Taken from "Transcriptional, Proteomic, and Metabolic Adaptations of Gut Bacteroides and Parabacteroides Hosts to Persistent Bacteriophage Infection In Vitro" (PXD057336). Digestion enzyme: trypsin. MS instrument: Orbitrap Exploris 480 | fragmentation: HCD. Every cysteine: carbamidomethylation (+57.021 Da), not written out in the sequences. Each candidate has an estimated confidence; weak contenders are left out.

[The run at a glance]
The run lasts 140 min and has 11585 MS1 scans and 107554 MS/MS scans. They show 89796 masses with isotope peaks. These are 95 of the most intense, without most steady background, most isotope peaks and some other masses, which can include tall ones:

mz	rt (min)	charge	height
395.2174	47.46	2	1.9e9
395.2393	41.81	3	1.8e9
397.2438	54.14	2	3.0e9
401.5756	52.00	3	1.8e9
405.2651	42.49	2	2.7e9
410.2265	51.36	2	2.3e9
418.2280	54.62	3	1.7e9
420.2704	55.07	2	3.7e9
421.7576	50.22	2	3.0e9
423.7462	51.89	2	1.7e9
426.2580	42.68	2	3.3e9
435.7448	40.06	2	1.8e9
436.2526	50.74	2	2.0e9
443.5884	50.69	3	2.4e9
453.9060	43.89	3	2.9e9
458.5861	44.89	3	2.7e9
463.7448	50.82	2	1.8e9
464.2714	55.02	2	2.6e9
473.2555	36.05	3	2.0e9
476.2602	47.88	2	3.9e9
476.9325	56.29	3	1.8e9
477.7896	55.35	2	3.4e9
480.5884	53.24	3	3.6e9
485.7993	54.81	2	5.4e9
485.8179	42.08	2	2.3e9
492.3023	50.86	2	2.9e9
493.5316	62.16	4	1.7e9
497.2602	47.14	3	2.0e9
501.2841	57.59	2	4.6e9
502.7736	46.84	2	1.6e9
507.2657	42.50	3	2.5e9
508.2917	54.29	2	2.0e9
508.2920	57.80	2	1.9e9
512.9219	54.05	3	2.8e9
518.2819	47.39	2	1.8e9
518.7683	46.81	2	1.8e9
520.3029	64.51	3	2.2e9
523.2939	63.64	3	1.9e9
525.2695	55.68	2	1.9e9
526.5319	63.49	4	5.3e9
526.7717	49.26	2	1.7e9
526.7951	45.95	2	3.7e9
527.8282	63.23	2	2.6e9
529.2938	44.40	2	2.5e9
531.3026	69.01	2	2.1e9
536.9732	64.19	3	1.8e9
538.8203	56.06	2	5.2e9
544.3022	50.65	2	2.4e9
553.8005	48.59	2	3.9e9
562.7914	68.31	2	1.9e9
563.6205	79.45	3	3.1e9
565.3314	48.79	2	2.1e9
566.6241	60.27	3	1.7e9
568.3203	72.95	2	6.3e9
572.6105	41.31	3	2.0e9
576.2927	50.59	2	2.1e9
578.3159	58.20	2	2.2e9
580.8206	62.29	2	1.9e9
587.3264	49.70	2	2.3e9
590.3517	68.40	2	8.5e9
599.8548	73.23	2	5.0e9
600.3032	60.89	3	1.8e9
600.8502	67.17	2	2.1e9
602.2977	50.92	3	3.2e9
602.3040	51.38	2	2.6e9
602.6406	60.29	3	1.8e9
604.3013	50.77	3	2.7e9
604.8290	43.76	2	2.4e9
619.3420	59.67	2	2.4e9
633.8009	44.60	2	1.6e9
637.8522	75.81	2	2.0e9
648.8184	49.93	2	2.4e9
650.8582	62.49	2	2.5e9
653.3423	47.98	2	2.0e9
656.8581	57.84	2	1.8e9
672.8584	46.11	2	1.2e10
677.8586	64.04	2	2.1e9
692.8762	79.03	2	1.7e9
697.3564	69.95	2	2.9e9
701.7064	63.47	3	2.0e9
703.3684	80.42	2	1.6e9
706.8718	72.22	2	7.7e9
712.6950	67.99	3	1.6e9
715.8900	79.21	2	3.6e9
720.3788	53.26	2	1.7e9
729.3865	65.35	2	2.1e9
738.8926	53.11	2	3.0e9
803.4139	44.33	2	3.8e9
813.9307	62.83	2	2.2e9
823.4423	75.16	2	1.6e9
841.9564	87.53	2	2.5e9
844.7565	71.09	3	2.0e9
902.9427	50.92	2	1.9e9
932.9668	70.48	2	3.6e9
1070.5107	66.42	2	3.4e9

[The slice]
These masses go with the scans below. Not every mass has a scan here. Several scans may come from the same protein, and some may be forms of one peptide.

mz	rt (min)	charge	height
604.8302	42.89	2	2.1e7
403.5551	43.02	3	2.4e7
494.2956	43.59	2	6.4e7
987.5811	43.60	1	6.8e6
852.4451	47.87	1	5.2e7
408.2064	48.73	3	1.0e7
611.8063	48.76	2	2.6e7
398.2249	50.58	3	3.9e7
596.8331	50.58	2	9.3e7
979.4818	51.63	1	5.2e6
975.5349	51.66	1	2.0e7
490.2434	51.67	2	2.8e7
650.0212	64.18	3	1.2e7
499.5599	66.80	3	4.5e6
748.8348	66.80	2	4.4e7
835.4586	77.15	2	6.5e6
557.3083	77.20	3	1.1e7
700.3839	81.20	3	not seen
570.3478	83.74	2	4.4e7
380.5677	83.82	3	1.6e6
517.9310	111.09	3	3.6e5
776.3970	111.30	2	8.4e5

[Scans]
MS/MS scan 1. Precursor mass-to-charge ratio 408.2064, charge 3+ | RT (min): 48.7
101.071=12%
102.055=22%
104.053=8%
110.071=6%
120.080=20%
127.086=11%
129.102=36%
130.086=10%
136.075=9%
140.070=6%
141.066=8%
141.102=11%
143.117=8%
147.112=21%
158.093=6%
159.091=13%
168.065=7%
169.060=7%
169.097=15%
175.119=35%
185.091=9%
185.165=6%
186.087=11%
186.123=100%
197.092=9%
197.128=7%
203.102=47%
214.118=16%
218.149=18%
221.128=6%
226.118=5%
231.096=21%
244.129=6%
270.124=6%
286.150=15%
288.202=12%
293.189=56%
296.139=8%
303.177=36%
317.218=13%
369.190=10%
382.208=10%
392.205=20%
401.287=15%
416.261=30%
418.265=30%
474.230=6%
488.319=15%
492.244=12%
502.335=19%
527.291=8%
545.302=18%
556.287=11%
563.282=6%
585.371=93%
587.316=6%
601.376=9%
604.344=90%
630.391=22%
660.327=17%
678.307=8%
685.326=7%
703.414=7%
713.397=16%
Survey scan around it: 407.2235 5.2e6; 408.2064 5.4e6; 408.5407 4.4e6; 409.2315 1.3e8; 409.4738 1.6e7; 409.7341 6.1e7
Fragment ions: 175.119 y1 +R; 303.177 y2 +Q; 416.261 y3 +L; 545.302 y4 +E; 660.327 y5 +D; 244.129 b2 +DK; 492.244 b4 +TF; 563.282 b5 +A; 678.307 b6 +D; 158.093 y1-NH3; 286.150 y2-NH3; 527.291 y4-H2O; 226.118 b2-H2O; 474.230 b4-H2O; 101.071 immonium Q; 102.055 immonium E; 120.080 immonium F
Call: DKTFADELQR
Chance of being right: 99%

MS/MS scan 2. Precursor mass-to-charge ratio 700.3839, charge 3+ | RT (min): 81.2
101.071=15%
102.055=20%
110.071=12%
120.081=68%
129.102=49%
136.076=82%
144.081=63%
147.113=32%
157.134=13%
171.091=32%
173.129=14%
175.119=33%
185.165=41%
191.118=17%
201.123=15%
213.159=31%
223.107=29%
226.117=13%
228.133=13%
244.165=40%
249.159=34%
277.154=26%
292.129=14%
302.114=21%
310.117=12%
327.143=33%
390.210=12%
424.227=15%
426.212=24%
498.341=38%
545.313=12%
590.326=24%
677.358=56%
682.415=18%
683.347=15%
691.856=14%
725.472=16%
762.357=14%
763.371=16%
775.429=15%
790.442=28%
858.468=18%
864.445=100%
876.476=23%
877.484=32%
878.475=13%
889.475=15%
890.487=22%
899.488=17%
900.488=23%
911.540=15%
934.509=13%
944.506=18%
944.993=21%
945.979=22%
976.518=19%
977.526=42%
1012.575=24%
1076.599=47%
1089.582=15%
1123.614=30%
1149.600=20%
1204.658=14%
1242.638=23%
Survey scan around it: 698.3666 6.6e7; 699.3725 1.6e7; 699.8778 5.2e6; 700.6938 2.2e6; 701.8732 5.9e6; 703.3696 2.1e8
Fragment ions: nothing assigned
Call: no confident match

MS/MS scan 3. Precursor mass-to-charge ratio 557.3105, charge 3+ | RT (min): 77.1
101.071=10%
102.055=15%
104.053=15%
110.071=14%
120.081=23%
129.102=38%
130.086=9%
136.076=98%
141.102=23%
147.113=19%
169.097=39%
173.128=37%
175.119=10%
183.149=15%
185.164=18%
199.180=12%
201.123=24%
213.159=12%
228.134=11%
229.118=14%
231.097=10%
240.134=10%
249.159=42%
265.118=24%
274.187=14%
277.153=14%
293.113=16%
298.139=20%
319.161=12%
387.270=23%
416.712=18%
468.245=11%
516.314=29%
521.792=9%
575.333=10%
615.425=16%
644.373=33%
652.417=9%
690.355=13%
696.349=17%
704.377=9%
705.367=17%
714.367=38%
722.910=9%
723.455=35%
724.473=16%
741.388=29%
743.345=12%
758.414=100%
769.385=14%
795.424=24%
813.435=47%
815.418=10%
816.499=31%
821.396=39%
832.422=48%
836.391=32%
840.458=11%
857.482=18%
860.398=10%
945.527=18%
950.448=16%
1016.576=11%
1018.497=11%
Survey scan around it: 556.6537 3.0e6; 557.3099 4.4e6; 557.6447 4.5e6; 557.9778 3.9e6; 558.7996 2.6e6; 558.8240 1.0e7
Fragment ions: 274.187 y2 +RV; 387.270 y3 +L; 516.314 y4 +E; 644.373 y5 +Q; 758.414 y6 +N; 857.482 y7 +V; 714.367 b6; 813.435 b7 +V; 741.388 y6-NH3; 840.458 y7-NH3; 240.134 b2-H2O; 468.245 b4-H2O; 696.349 b6-H2O; 795.424 b7-H2O; 690.355 b12-NH3(2+); 102.055 a1; 101.071 immonium Q
Call: EKEVLDVVNQELRV
Chance of being right: 99%

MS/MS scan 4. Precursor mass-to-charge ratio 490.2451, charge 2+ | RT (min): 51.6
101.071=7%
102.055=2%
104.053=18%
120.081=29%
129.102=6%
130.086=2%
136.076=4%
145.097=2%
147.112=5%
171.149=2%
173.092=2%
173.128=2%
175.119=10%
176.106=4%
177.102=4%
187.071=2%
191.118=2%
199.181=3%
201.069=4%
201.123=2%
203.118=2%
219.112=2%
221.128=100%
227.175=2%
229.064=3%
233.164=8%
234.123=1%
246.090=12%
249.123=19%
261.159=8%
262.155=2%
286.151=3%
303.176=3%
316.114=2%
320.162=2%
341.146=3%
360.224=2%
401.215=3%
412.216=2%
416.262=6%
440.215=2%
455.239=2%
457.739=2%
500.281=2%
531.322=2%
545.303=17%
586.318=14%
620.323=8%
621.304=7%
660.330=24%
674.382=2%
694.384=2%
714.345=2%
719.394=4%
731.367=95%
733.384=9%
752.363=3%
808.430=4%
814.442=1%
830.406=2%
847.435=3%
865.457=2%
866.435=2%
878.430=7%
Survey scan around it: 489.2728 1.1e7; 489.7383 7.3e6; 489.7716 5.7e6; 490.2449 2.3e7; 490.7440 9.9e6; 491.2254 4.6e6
Compared with scan 1, this peptide measures about 243.12 Da lighter. Shared peaks include that scan's y1, y2, y3, y4 and y5. Moved by the same mass: that scan's b4 to 249.123 (b2 here), b5 to 320.162 (b3 here).
Fragment ions: 175.119 y1 +R; 303.176 y2 +Q; 416.262 y3 +L; 545.303 y4 +E; 660.330 y5 +D; 731.367 y6 +A; 878.430 y7 +F; 249.123 b2 +TF; 320.162 b3 +A; 286.151 y2-NH3; 714.345 y6-NH3; 221.128 a2; 187.071 internal-AD; 191.118 internal-FA-CO; 219.112 internal-FA; 316.114 internal-ADE; 101.071 immonium Q; 102.055 immonium E; 120.081 immonium F
Call: TFADELQR
Chance of being right: 99%
Further peaks fit a co-eluting peptide: MNFPENVK [z=2] - 147.112 y1; 246.090 b2; 360.224 y3; 586.318 y5; 733.384 y6; 847.435 y7

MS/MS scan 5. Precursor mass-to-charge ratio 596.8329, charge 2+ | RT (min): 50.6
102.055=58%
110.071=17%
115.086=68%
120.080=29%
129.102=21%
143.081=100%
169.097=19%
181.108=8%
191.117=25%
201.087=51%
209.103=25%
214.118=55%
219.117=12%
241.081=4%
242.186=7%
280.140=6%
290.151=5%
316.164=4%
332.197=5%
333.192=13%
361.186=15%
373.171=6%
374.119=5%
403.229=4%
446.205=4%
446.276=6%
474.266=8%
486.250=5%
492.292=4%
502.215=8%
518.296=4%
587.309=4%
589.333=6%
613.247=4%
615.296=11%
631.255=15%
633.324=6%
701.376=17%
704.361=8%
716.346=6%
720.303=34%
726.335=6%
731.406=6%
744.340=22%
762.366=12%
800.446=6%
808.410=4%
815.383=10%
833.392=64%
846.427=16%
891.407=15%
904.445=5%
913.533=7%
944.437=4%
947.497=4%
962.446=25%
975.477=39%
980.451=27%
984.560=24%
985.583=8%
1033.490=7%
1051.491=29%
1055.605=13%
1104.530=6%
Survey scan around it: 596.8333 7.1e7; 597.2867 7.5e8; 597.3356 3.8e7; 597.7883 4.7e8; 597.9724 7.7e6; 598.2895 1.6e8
Fragment ions: 701.376 y6; 800.446 y7 +V; 913.533 y8 +L; 984.560 y9 +A; 1055.605 y10 +A; 209.103 b2 +HA; 280.140 b3 +A; 492.292 b5 +LV; 947.497 b9; 474.266 b9(2+); 181.108 a2; 110.071 immonium H
Call: HAALVPMQVAR
Chance of being right: 90%
Further peaks fit a co-eluting peptide: AAAFIKEDEEA [z=2] - 143.081 b2; 214.118 b3; 361.186 b4; 720.303 y6; 731.406 b7; 833.392 y7; 975.477 b9; 980.451 y8; 1051.491 y9

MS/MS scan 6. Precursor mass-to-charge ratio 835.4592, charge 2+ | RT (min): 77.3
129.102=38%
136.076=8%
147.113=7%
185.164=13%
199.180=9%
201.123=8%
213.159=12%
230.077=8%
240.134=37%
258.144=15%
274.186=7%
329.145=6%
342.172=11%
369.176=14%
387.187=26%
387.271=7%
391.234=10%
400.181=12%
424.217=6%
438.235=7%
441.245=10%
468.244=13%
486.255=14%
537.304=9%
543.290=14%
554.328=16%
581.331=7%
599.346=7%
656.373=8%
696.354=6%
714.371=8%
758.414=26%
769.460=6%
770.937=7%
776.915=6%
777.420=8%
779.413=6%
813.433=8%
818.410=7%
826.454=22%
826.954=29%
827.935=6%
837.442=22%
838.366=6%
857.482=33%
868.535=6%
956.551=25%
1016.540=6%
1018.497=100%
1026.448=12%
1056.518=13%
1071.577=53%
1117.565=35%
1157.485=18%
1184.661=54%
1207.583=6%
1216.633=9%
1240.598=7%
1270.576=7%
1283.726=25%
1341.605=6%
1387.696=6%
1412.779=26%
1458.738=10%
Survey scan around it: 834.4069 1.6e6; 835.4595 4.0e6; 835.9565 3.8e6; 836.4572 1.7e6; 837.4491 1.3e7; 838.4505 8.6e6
Same neutral mass as scan 3, at another charge and at about the same time. Shared peaks include scan 3's b6, b7, y2, y3, y6 and y7.
Fragment ions: 274.186 y2 +RV; 387.271 y3 +L; 758.414 y6 +NQE; 857.482 y7 +V; 956.551 y8 +V; 1071.577 y9 +D; 1184.661 y10 +L; 1283.726 y11 +V; 1412.779 y12 +E; 770.937 y13(2+) +K; 258.144 b2 +EK; 387.187 b3 +E; 486.255 b4 +V; 714.371 b6 +LD; 813.433 b7 +V; 776.915 b13(2+); 240.134 b2-H2O; 369.176 b3-H2O; 468.244 b4-H2O; 581.331 b5-H2O; 696.354 b6-H2O; 826.454 prec-H2O(2+); 185.164 internal-VL-CO; 213.159 internal-VL; 441.245 internal-VVNQ; 777.420 b13(2+) iso1; 826.954 prec-H2O(2+) iso1
Call: EKEVLDVVNQELRV
Chance of being right: 99%
Further peaks fit a co-eluting peptide: DGGVAIMSTGFGEGESR [z=2] - 230.077 b3; 329.145 b4; 400.181 b5; 838.366 y8; 1026.448 y10; 1157.485 y11; 1270.576 y12; 1341.605 y13

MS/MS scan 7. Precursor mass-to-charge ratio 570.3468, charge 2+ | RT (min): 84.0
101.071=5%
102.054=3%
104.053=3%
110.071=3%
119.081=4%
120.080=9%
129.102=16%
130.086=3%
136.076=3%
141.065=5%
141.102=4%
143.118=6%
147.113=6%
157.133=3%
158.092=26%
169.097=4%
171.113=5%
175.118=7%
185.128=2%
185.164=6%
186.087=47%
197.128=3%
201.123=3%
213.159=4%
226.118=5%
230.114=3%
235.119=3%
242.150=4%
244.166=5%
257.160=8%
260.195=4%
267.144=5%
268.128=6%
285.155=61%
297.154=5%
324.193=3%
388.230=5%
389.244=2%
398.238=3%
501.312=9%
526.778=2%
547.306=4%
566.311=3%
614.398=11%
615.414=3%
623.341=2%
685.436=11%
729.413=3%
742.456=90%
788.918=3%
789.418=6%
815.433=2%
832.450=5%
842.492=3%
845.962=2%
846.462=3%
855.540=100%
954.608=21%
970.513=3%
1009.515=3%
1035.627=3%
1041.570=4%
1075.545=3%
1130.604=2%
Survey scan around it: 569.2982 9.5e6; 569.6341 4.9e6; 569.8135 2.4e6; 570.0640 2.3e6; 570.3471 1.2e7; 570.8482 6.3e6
Fragment ions: 175.118 y1 +R; 388.230 y3 +NV; 501.312 y4 +L; 614.398 y5 +L; 685.436 y6 +A; 742.456 y7 +G; 855.540 y8 +L; 954.608 y9 +V; 186.087 b2 +NA; 285.155 b3 +V; 398.238 b4 +L; 267.144 b3-H2O; 268.128 b3-NH3; 158.092 a2; 257.160 a3; 143.118 internal-AV-CO; 157.133 internal-AL-CO; 171.113 internal-AV; 185.128 internal-AL; 185.164 internal-VL-CO; 213.159 internal-VL; 242.150 internal-LGA
Call: NAVLGALLNVR
Chance of being right: 99%

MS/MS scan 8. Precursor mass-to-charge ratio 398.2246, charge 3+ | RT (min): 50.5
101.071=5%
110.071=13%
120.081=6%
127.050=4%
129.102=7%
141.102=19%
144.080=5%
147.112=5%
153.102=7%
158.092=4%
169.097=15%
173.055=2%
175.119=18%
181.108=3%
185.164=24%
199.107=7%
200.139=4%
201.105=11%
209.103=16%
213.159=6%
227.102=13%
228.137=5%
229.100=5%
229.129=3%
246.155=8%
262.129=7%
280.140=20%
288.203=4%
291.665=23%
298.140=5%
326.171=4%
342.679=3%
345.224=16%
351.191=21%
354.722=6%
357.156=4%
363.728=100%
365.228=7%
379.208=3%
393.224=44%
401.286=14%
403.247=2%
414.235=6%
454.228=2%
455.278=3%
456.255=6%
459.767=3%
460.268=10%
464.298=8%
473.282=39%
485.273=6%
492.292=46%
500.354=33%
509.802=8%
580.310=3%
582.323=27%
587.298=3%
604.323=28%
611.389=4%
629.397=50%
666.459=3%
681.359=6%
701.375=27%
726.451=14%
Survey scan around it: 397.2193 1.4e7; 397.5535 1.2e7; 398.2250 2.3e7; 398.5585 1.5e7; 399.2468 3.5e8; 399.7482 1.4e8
The same neutral mass as scan 5, at another charge and at about the same time. Recurring here: that scan's b2, b3, b5 and y6.
Fragment ions: 175.119 y1 +R; 246.155 y2 +A; 345.224 y3 +V; 473.282 y4 +Q; 604.323 y5 +M; 701.375 y6 +P; 351.191 y6(2+); 209.103 b2 +HA; 280.140 b3 +A; 393.224 b4 +L; 492.292 b5 +V; 158.092 y1-NH3; 229.129 y2-NH3; 456.255 y4-NH3; 587.298 y5-NH3; 342.679 y6-NH3(2+); 262.129 b3-H2O; 181.108 a2; 365.228 a4; 464.298 a5; 357.156 internal-PMQ; 101.071 immonium Q; 110.071 immonium H
Call: HAALVPMQVAR
Chance of being right: 99%

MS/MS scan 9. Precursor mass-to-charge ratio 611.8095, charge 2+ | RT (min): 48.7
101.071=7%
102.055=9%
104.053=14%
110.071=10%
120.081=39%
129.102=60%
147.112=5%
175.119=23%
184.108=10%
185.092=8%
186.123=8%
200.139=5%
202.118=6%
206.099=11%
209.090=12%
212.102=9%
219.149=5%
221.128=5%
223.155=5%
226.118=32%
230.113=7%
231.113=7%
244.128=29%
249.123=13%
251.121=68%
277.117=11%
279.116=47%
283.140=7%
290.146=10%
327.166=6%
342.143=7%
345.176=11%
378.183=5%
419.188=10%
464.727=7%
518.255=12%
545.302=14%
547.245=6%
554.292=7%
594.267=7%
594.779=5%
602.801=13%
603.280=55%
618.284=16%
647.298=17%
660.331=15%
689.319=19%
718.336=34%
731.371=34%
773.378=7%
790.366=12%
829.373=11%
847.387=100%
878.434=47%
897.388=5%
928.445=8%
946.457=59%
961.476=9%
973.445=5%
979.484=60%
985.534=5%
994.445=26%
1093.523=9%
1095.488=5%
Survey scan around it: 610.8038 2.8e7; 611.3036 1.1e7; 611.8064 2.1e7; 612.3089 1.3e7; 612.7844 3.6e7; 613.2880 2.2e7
Same neutral mass as scan 1, in a different charge state and at about the same time. Recurring here: that scan's b2, y1, y4 and y5.
Fragment ions: 175.119 y1 +R; 545.302 y4 +ELQ; 660.331 y5 +D; 731.371 y6 +A; 878.434 y7 +F; 979.484 y8 +T; 554.292 y9(2+) +K; 244.128 b2 +DK; 345.176 b3 +T; 961.476 y8-H2O; 226.118 b2-H2O; 327.166 b3-H2O; 602.801 prec-H2O(2+); 101.071 immonium Q; 102.055 immonium E; 120.081 immonium F
Call: DKTFADELQR
Chance of being right: 99%
Further peaks fit a co-eluting peptide: MFVGTAAQEDR [z=2] - 279.116 b2; 290.146 y2; 378.183 b3; 419.188 y3; 547.245 y4; 618.284 y5; 689.319 y6; 790.366 y7; 847.387 y8; 946.457 y9; 1093.523 y10

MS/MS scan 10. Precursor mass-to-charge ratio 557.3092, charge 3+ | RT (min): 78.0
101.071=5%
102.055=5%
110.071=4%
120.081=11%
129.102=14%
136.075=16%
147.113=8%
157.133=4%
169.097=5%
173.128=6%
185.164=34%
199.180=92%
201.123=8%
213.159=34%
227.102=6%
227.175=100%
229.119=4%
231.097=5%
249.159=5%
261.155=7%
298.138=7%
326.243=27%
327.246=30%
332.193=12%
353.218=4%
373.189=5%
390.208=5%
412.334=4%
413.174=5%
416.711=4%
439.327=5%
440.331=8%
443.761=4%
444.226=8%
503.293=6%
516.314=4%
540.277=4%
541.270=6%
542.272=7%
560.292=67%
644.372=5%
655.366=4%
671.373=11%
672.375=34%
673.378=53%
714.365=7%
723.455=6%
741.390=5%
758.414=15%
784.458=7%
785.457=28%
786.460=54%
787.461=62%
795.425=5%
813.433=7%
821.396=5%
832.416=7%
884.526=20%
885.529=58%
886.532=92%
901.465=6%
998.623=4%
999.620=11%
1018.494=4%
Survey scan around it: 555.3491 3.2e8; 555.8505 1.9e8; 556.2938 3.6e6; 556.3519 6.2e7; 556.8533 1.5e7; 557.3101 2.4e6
Same neutral mass as scan 6, in a different charge state. Shared peaks include scan 6's b6, b7 and y6.
Fragment ions: 516.314 y4; 644.372 y5 +Q; 758.414 y6 +N; 714.365 b6; 813.433 b7 +V; 741.390 y6-NH3; 795.425 b7-H2O; 102.055 a1; 101.071 immonium Q
Call: EKEVLDVVNQELRV
Chance of being right: 90%

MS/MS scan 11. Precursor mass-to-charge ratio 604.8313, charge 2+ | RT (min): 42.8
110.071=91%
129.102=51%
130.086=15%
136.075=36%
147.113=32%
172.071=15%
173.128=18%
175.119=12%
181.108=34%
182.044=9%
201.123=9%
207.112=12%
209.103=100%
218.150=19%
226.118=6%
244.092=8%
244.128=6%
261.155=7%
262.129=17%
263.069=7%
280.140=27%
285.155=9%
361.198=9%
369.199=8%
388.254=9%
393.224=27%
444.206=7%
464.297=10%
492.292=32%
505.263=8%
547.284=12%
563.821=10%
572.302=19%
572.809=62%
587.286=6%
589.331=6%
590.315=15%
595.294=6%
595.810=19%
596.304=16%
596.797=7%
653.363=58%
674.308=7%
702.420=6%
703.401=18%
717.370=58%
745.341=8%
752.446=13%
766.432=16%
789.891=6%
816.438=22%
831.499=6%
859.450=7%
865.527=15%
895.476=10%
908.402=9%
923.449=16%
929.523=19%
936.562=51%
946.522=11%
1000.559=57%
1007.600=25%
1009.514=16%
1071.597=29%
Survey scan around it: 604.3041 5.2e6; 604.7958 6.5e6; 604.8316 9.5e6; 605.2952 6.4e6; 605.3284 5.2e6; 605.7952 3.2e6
Compared with scan 8, the neutral mass is about 16.00 Da heavier. Recurring here: that scan's b2, b3, b4, b5 and y1. Shifted by that mass: scan 8's y6 to 717.370.
Fragment ions: 175.119 y1 +R; 717.370 y6; 816.438 y7 +V; 929.523 y8 +L; 1000.559 y9 +A; 1071.597 y10 +A; 209.103 b2 +HA; 280.140 b3 +A; 393.224 b4 +L; 492.292 b5 +V; 865.527 y8-CH4SO; 936.562 y9-CH4SO; 1007.600 y10-CH4SO; 262.129 b3-H2O; 181.108 a2; 464.297 a5; 110.071 immonium H
Call: HAALVPM(ox)QVAR
Chance of being right: 99%
Further peaks fit a co-eluting peptide: SLNEINAVGHR [z=2] - 201.123 b2; 369.199 y3; 444.206 b4; 766.432 y7; 895.476 y8; 1009.514 y9

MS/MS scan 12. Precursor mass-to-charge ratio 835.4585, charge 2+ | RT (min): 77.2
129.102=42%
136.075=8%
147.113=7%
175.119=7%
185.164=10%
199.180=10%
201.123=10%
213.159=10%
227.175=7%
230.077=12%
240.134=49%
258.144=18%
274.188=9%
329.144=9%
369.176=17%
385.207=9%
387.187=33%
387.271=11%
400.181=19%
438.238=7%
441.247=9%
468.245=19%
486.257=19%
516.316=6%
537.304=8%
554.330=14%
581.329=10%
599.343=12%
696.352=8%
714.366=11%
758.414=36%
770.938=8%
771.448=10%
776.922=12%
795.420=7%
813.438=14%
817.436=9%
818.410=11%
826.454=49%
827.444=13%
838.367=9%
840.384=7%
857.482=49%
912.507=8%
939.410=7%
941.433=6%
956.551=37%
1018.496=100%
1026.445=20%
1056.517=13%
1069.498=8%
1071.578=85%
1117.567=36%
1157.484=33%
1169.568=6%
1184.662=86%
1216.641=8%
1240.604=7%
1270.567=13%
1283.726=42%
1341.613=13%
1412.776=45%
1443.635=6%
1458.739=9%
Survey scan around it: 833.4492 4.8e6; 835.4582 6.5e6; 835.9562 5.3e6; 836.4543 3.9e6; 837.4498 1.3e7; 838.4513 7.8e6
The same precursor as scan 6 and at about the same time. The peaks in common include that scan's y6, y7, y8, y9, y10, y11, y12 and y13(2+).
Fragment ions: 274.188 y2 +RV; 387.271 y3 +L; 516.316 y4 +E; 758.414 y6 +NQ; 857.482 y7 +V; 956.551 y8 +V; 1071.578 y9 +D; 1184.662 y10 +L; 1283.726 y11 +V; 1412.776 y12 +E; 770.938 y13(2+) +K; 258.144 b2 +EK; 387.187 b3 +E; 486.257 b4 +V; 599.343 b5 +L; 714.366 b6 +D; 813.438 b7 +V; 912.507 b8 +V; 776.922 b13(2+); 240.134 b2-H2O; 369.176 b3-H2O; 468.245 b4-H2O; 581.329 b5-H2O; 696.352 b6-H2O; 795.420 b7-H2O; 826.454 prec-H2O(2+); 185.164 internal-VL-CO; 213.159 internal-VL; 441.247 internal-VVNQ
Call: EKEVLDVVNQELRV
Chance of being right: 99%
Further peaks fit a co-eluting peptide: DGGVAIMSTGFGEGESR [z=2] - 175.119 y1; 230.077 b3; 329.144 b4; 400.181 b5; 838.367 y8; 939.410 y9; 1026.445 y10; 1157.484 y11; 1270.567 y12; 1341.613 y13

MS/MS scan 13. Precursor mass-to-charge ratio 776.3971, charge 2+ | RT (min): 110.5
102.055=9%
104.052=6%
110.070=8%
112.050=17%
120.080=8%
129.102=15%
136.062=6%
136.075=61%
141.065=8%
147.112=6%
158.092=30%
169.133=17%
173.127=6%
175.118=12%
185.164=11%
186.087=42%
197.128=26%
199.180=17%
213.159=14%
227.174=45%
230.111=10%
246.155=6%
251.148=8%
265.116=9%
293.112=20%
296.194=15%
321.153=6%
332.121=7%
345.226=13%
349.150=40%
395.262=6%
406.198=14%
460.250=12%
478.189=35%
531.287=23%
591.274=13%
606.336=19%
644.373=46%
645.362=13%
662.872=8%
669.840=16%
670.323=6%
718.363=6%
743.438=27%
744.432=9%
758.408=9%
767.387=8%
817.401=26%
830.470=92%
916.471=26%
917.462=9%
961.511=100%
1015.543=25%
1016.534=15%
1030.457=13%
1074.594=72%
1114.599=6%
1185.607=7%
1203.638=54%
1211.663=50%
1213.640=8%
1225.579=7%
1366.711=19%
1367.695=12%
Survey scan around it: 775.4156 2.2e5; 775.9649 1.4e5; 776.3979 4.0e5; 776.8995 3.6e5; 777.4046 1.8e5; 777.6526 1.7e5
Fragment ions: 175.118 y1 +R; 246.155 y2 +A; 345.226 y3 +V; 460.250 y4 +D; 531.287 y5 +A; 644.373 y6 +I; 743.438 y7 +V; 830.470 y8 +S; 961.511 y9 +M; 1074.594 y10 +L; 1203.638 y11 +E; 1366.711 y12 +Y; 186.087 b2 +NA; 349.150 b3 +Y; 478.189 b4 +E; 591.274 b5 +L; 332.121 b3-NH3; 158.092 a2; 321.153 a3; 767.387 prec-H2O(2+); 185.164 internal-VI-CO; 213.159 internal-VI; 265.116 internal-YE-CO; 293.112 internal-YE; 406.198 internal-YEL; 102.055 immonium E; 104.052 immonium M; 136.075 immonium Y
Call: NAYELMSVIADVAR
Chance of being right: 99%

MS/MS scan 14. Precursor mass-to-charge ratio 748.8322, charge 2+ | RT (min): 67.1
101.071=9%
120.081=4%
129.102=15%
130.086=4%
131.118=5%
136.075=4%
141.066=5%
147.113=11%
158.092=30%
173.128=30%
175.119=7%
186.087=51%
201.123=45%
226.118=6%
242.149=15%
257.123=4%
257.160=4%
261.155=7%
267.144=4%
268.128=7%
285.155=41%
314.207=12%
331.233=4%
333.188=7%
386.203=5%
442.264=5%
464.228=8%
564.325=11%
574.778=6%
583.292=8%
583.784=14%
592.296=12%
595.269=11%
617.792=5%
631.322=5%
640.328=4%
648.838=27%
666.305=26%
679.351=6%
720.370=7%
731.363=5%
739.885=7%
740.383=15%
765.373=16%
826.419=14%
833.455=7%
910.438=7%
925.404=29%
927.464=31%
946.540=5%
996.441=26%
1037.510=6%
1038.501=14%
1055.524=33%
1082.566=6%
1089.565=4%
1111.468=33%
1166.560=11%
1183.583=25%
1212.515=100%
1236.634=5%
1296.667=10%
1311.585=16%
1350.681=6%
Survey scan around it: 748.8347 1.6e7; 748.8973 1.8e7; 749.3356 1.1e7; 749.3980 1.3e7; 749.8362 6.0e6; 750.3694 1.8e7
Fragment ions: 175.119 y1 +R; 333.188 y3 +SA; 464.228 y4 +M; 595.269 y5 +M; 666.305 y6 +A; 765.373 y7 +V; 925.404 y8 +C; 996.441 y9 +A; 1111.468 y10 +D; 1212.515 y11 +T; 1311.585 y12 +V; 186.087 b2 +NA; 285.155 b3 +V; 386.203 b4 +T; 267.144 b3-H2O; 268.128 b3-NH3; 158.092 a2; 257.160 a3; 173.128 internal-VT-CO; 201.123 internal-VT
Call: NAVTDACVAMMSAR
Chance of being right: 95%

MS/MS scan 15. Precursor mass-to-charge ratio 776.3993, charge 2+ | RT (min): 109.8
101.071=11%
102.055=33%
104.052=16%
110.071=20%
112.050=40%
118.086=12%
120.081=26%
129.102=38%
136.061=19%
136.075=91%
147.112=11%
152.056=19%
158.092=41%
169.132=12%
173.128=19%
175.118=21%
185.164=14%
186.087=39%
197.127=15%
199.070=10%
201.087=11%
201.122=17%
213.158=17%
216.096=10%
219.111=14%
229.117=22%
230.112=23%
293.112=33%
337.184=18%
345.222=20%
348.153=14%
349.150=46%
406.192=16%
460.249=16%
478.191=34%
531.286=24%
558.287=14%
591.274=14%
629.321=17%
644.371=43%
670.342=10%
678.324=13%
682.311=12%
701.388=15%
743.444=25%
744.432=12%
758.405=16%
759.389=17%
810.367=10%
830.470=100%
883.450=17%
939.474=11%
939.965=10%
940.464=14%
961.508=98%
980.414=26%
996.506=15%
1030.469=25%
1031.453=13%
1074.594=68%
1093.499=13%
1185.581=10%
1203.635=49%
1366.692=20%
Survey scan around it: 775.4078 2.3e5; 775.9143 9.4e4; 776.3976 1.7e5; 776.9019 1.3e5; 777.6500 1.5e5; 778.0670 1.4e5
The same precursor as scan 13. Shared peaks include scan 13's y5, y6, y7, y8, y9, y10, y11 and y12.
Fragment ions: 175.118 y1 +R; 345.222 y3 +VA; 460.249 y4 +D; 531.286 y5 +A; 644.371 y6 +I; 743.444 y7 +V; 830.470 y8 +S; 961.508 y9 +M; 1074.594 y10 +L; 1203.635 y11 +E; 1366.692 y12 +Y; 186.087 b2 +NA; 349.150 b3 +Y; 478.191 b4 +E; 591.274 b5 +L; 158.092 a2; 185.164 internal-VI-CO; 213.158 internal-VI; 293.112 internal-YE; 406.192 internal-YEL; 102.055 immonium E; 104.052 immonium M; 136.075 immonium Y
Call: NAYELMSVIADVAR
Chance of being right: 90%

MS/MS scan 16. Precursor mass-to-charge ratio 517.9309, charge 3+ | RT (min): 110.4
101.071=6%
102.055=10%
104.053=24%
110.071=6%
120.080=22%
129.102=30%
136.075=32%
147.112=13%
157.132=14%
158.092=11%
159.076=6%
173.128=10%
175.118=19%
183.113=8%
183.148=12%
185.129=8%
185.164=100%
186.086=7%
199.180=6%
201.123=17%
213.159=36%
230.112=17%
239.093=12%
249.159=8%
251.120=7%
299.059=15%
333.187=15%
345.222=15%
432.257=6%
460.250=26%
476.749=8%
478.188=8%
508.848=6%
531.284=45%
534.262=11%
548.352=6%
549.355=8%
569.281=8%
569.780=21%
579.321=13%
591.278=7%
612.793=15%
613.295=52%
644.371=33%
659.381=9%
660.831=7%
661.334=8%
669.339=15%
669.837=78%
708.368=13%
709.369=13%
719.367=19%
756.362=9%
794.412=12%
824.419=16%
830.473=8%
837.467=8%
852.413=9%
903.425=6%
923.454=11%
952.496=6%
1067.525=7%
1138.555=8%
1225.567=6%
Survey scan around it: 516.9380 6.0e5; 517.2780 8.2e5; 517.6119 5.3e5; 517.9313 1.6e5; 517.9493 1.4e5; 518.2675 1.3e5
The same neutral mass as scan 13, in a different charge state and at about the same time. The peaks in common include that scan's b4, b5, y1, y3, y4, y5, y6 and y8.
Fragment ions: 175.118 y1 +R; 345.222 y3 +VA; 460.250 y4 +D; 531.284 y5 +A; 644.371 y6 +I; 830.473 y8 +SV; 719.367 y13(2+); 186.086 b2 +NA; 478.188 b4 +YE; 591.278 b5 +L; 158.092 a2; 102.055 immonium E; 104.053 immonium M; 136.075 immonium Y
Call: NAYELMSVIADVAR
Chance of being right: 99%

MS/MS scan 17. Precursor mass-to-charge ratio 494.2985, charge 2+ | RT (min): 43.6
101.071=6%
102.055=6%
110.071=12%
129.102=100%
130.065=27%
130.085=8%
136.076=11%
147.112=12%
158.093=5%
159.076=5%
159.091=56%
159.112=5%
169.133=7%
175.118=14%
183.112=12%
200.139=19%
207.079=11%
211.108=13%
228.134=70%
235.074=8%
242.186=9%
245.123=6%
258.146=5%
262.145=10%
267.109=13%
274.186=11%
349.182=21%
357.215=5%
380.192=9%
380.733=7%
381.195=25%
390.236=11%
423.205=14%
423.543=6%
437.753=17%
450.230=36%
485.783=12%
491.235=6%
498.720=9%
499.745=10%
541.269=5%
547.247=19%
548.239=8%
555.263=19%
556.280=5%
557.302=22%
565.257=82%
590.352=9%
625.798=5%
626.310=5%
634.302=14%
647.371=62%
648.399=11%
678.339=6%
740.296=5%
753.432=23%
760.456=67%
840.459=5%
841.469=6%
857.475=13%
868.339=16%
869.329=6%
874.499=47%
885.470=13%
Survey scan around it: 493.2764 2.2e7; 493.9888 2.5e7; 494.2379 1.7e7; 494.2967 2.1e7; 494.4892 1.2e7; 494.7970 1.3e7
Fragment ions: 147.112 y1 +K; 390.236 y3 +KD; 590.352 y5 +SI; 647.371 y6 +G; 760.456 y7 +L; 380.733 y7(2+); 874.499 y8 +N; 437.753 y8(2+); 228.134 b2 +IN; 841.469 b8; 129.102 y1-H2O; 130.085 y1-NH3; 857.475 y8-NH3; 211.108 b2-NH3; 200.139 a2; 485.783 prec-NH3(2+); 258.146 internal-LGS
Call: INLGSIKDK
Chance of being right: 90%
Further peaks fit a co-eluting peptide: IKDAETGHEQWIDTSSR [z=4] - 175.118 y1; 242.186 b2; 349.182 y3; 357.215 b3; 450.230 y4; 565.257 y5; 678.339 y6

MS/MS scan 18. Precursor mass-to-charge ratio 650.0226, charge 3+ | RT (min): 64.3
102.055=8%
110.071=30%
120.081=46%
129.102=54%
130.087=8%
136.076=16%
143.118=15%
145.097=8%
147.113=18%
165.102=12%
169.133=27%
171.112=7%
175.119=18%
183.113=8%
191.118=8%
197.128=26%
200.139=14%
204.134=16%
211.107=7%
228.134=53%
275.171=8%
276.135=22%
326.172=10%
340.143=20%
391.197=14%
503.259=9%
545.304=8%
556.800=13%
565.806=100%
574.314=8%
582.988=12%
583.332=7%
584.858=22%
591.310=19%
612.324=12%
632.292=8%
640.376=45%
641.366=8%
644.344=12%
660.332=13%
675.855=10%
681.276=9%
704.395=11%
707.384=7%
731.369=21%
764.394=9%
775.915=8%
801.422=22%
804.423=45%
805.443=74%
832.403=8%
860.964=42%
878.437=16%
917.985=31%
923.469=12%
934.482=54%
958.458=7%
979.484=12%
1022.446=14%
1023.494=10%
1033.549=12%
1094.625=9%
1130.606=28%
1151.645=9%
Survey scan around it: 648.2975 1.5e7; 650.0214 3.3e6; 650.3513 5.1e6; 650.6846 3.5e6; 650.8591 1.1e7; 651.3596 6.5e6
Compared with scan 9, the neutral mass is about 725.44 Da heavier. The peaks in common include that scan's y1, y4, y5, y6, y7 and y8.
Fragment ions: 175.119 y1 +R; 545.304 y4 +ELQ; 660.332 y5 +D; 731.369 y6 +A; 878.437 y7 +F; 979.484 y8 +T; 675.855 y11(2+) +KDK; 775.915 y13(2+) +SI; 804.423 y14(2+) +G; 860.964 y15(2+) +L; 574.314 y15(3+); 917.985 y16(2+) +N; 612.324 y16(3+); 228.134 b2 +IN; 211.107 b2-NH3; 200.139 a2; 644.344 prec-NH3(3+); 102.055 immonium E; 120.081 immonium F
Call: INLGSIKDKTFADELQR
Chance of being right: 99%
Further peaks fit a co-eluting peptide: AVPVETIVETSR [z=2] - 171.112 b2; 591.310 y5; 704.395 y6; 805.443 y7; 934.482 y8; 1033.549 y9; 1130.606 y10

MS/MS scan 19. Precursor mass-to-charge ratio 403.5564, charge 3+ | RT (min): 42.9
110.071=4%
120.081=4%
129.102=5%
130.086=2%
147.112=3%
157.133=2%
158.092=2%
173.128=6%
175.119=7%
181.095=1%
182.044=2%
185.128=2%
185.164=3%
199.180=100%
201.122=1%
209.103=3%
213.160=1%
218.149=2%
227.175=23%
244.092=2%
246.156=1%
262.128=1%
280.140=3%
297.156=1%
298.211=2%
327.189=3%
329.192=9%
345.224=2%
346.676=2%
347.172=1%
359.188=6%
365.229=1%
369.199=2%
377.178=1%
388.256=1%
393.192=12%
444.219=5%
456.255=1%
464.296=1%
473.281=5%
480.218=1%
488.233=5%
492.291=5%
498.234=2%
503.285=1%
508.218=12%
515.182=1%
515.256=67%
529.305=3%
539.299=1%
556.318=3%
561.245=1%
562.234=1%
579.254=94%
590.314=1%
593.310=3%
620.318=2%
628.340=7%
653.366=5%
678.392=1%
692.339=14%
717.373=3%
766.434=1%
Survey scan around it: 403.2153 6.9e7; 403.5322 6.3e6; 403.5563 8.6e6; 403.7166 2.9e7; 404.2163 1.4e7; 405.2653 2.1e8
The same neutral mass as scan 11, at another charge and at about the same time. The peaks in common include that scan's b2, b3, b5, y1 and y6.
Fragment ions: 175.119 y1 +R; 246.156 y2 +A; 345.224 y3 +V; 473.281 y4 +Q; 620.318 y5 +M(ox); 717.373 y6 +P; 359.188 y6(2+); 209.103 b2 +HA; 280.140 b3 +A; 492.291 b5 +LV; 158.092 y1-NH3; 456.255 y4-NH3; 556.318 y5-CH4SO; 327.189 y6-CH4SO(2+); 262.128 b3-H2O; 464.296 a5; 110.071 immonium H
Call: HAALVPM(ox)QVAR
Chance of being right: 90%
Further peaks fit a co-eluting peptide: LIADAM(ox)R [z=2] - 227.175 b2; 298.211 b3; 393.192 y3; 508.218 y4; 579.254 y5; 692.339 y6

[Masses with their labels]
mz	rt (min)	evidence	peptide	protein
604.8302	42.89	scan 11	HAALVPM(ox)QVAR	Methenyltetrahydrofolate cyclohydrolase (A0A4Q5HLL7)
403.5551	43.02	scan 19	HAALVPM(ox)QVAR	Methenyltetrahydrofolate cyclohydrolase (A0A4Q5HLL7)
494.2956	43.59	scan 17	INLGSIKDK	Methenyltetrahydrofolate cyclohydrolase (A0A4Q5HLL7)
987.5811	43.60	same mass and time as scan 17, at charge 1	INLGSIKDK	Methenyltetrahydrofolate cyclohydrolase (A0A4Q5HLL7)
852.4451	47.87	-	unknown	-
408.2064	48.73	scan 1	DKTFADELQR	Methenyltetrahydrofolate cyclohydrolase (A0A4Q5HLL7)
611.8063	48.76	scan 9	DKTFADELQR	Methenyltetrahydrofolate cyclohydrolase (A0A4Q5HLL7)
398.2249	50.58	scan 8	HAALVPMQVAR	Methenyltetrahydrofolate cyclohydrolase (A0A4Q5HLL7)
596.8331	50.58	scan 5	HAALVPMQVAR	Methenyltetrahydrofolate cyclohydrolase (A0A4Q5HLL7)
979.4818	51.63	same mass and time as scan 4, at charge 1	TFADELQR	Methenyltetrahydrofolate cyclohydrolase (A0A4Q5HLL7)
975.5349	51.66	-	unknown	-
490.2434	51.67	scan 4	TFADELQR	Methenyltetrahydrofolate cyclohydrolase (A0A4Q5HLL7)
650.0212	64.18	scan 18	INLGSIKDKTFADELQR	Methenyltetrahydrofolate cyclohydrolase (A0A4Q5HLL7)
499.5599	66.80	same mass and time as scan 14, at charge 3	NAVTDACVAMMSAR	Methenyltetrahydrofolate cyclohydrolase (A0A4Q5HLL7)
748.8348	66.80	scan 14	NAVTDACVAMMSAR	Methenyltetrahydrofolate cyclohydrolase (A0A4Q5HLL7)
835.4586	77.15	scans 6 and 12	EKEVLDVVNQELRV	Methenyltetrahydrofolate cyclohydrolase (A0A4Q5HLL7)
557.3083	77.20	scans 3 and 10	EKEVLDVVNQELRV	Methenyltetrahydrofolate cyclohydrolase (A0A4Q5HLL7)
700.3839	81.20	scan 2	unknown	-
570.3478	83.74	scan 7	NAVLGALLNVR	Methenyltetrahydrofolate cyclohydrolase (A0A4Q5HLL7)
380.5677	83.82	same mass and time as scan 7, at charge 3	NAVLGALLNVR	Methenyltetrahydrofolate cyclohydrolase (A0A4Q5HLL7)
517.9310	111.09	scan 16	NAYELMSVIADVAR	Methenyltetrahydrofolate cyclohydrolase (A0A4Q5HLL7)
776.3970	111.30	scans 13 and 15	NAYELMSVIADVAR	Methenyltetrahydrofolate cyclohydrolase (A0A4Q5HLL7)

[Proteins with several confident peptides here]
- Scans 1, 3, 4, 5, 6, 7, 8, 9, 10, 11, 12, 13, 14, 15, 16, 17, 18 and 19: 9 peptides of Methenyltetrahydrofolate cyclohydrolase (EAJ06_01450, A0A4Q5HLL7, Bacteroides intestinalis). These scans cover residues 113-137, 142-183 and 196-209 of its 209 residues.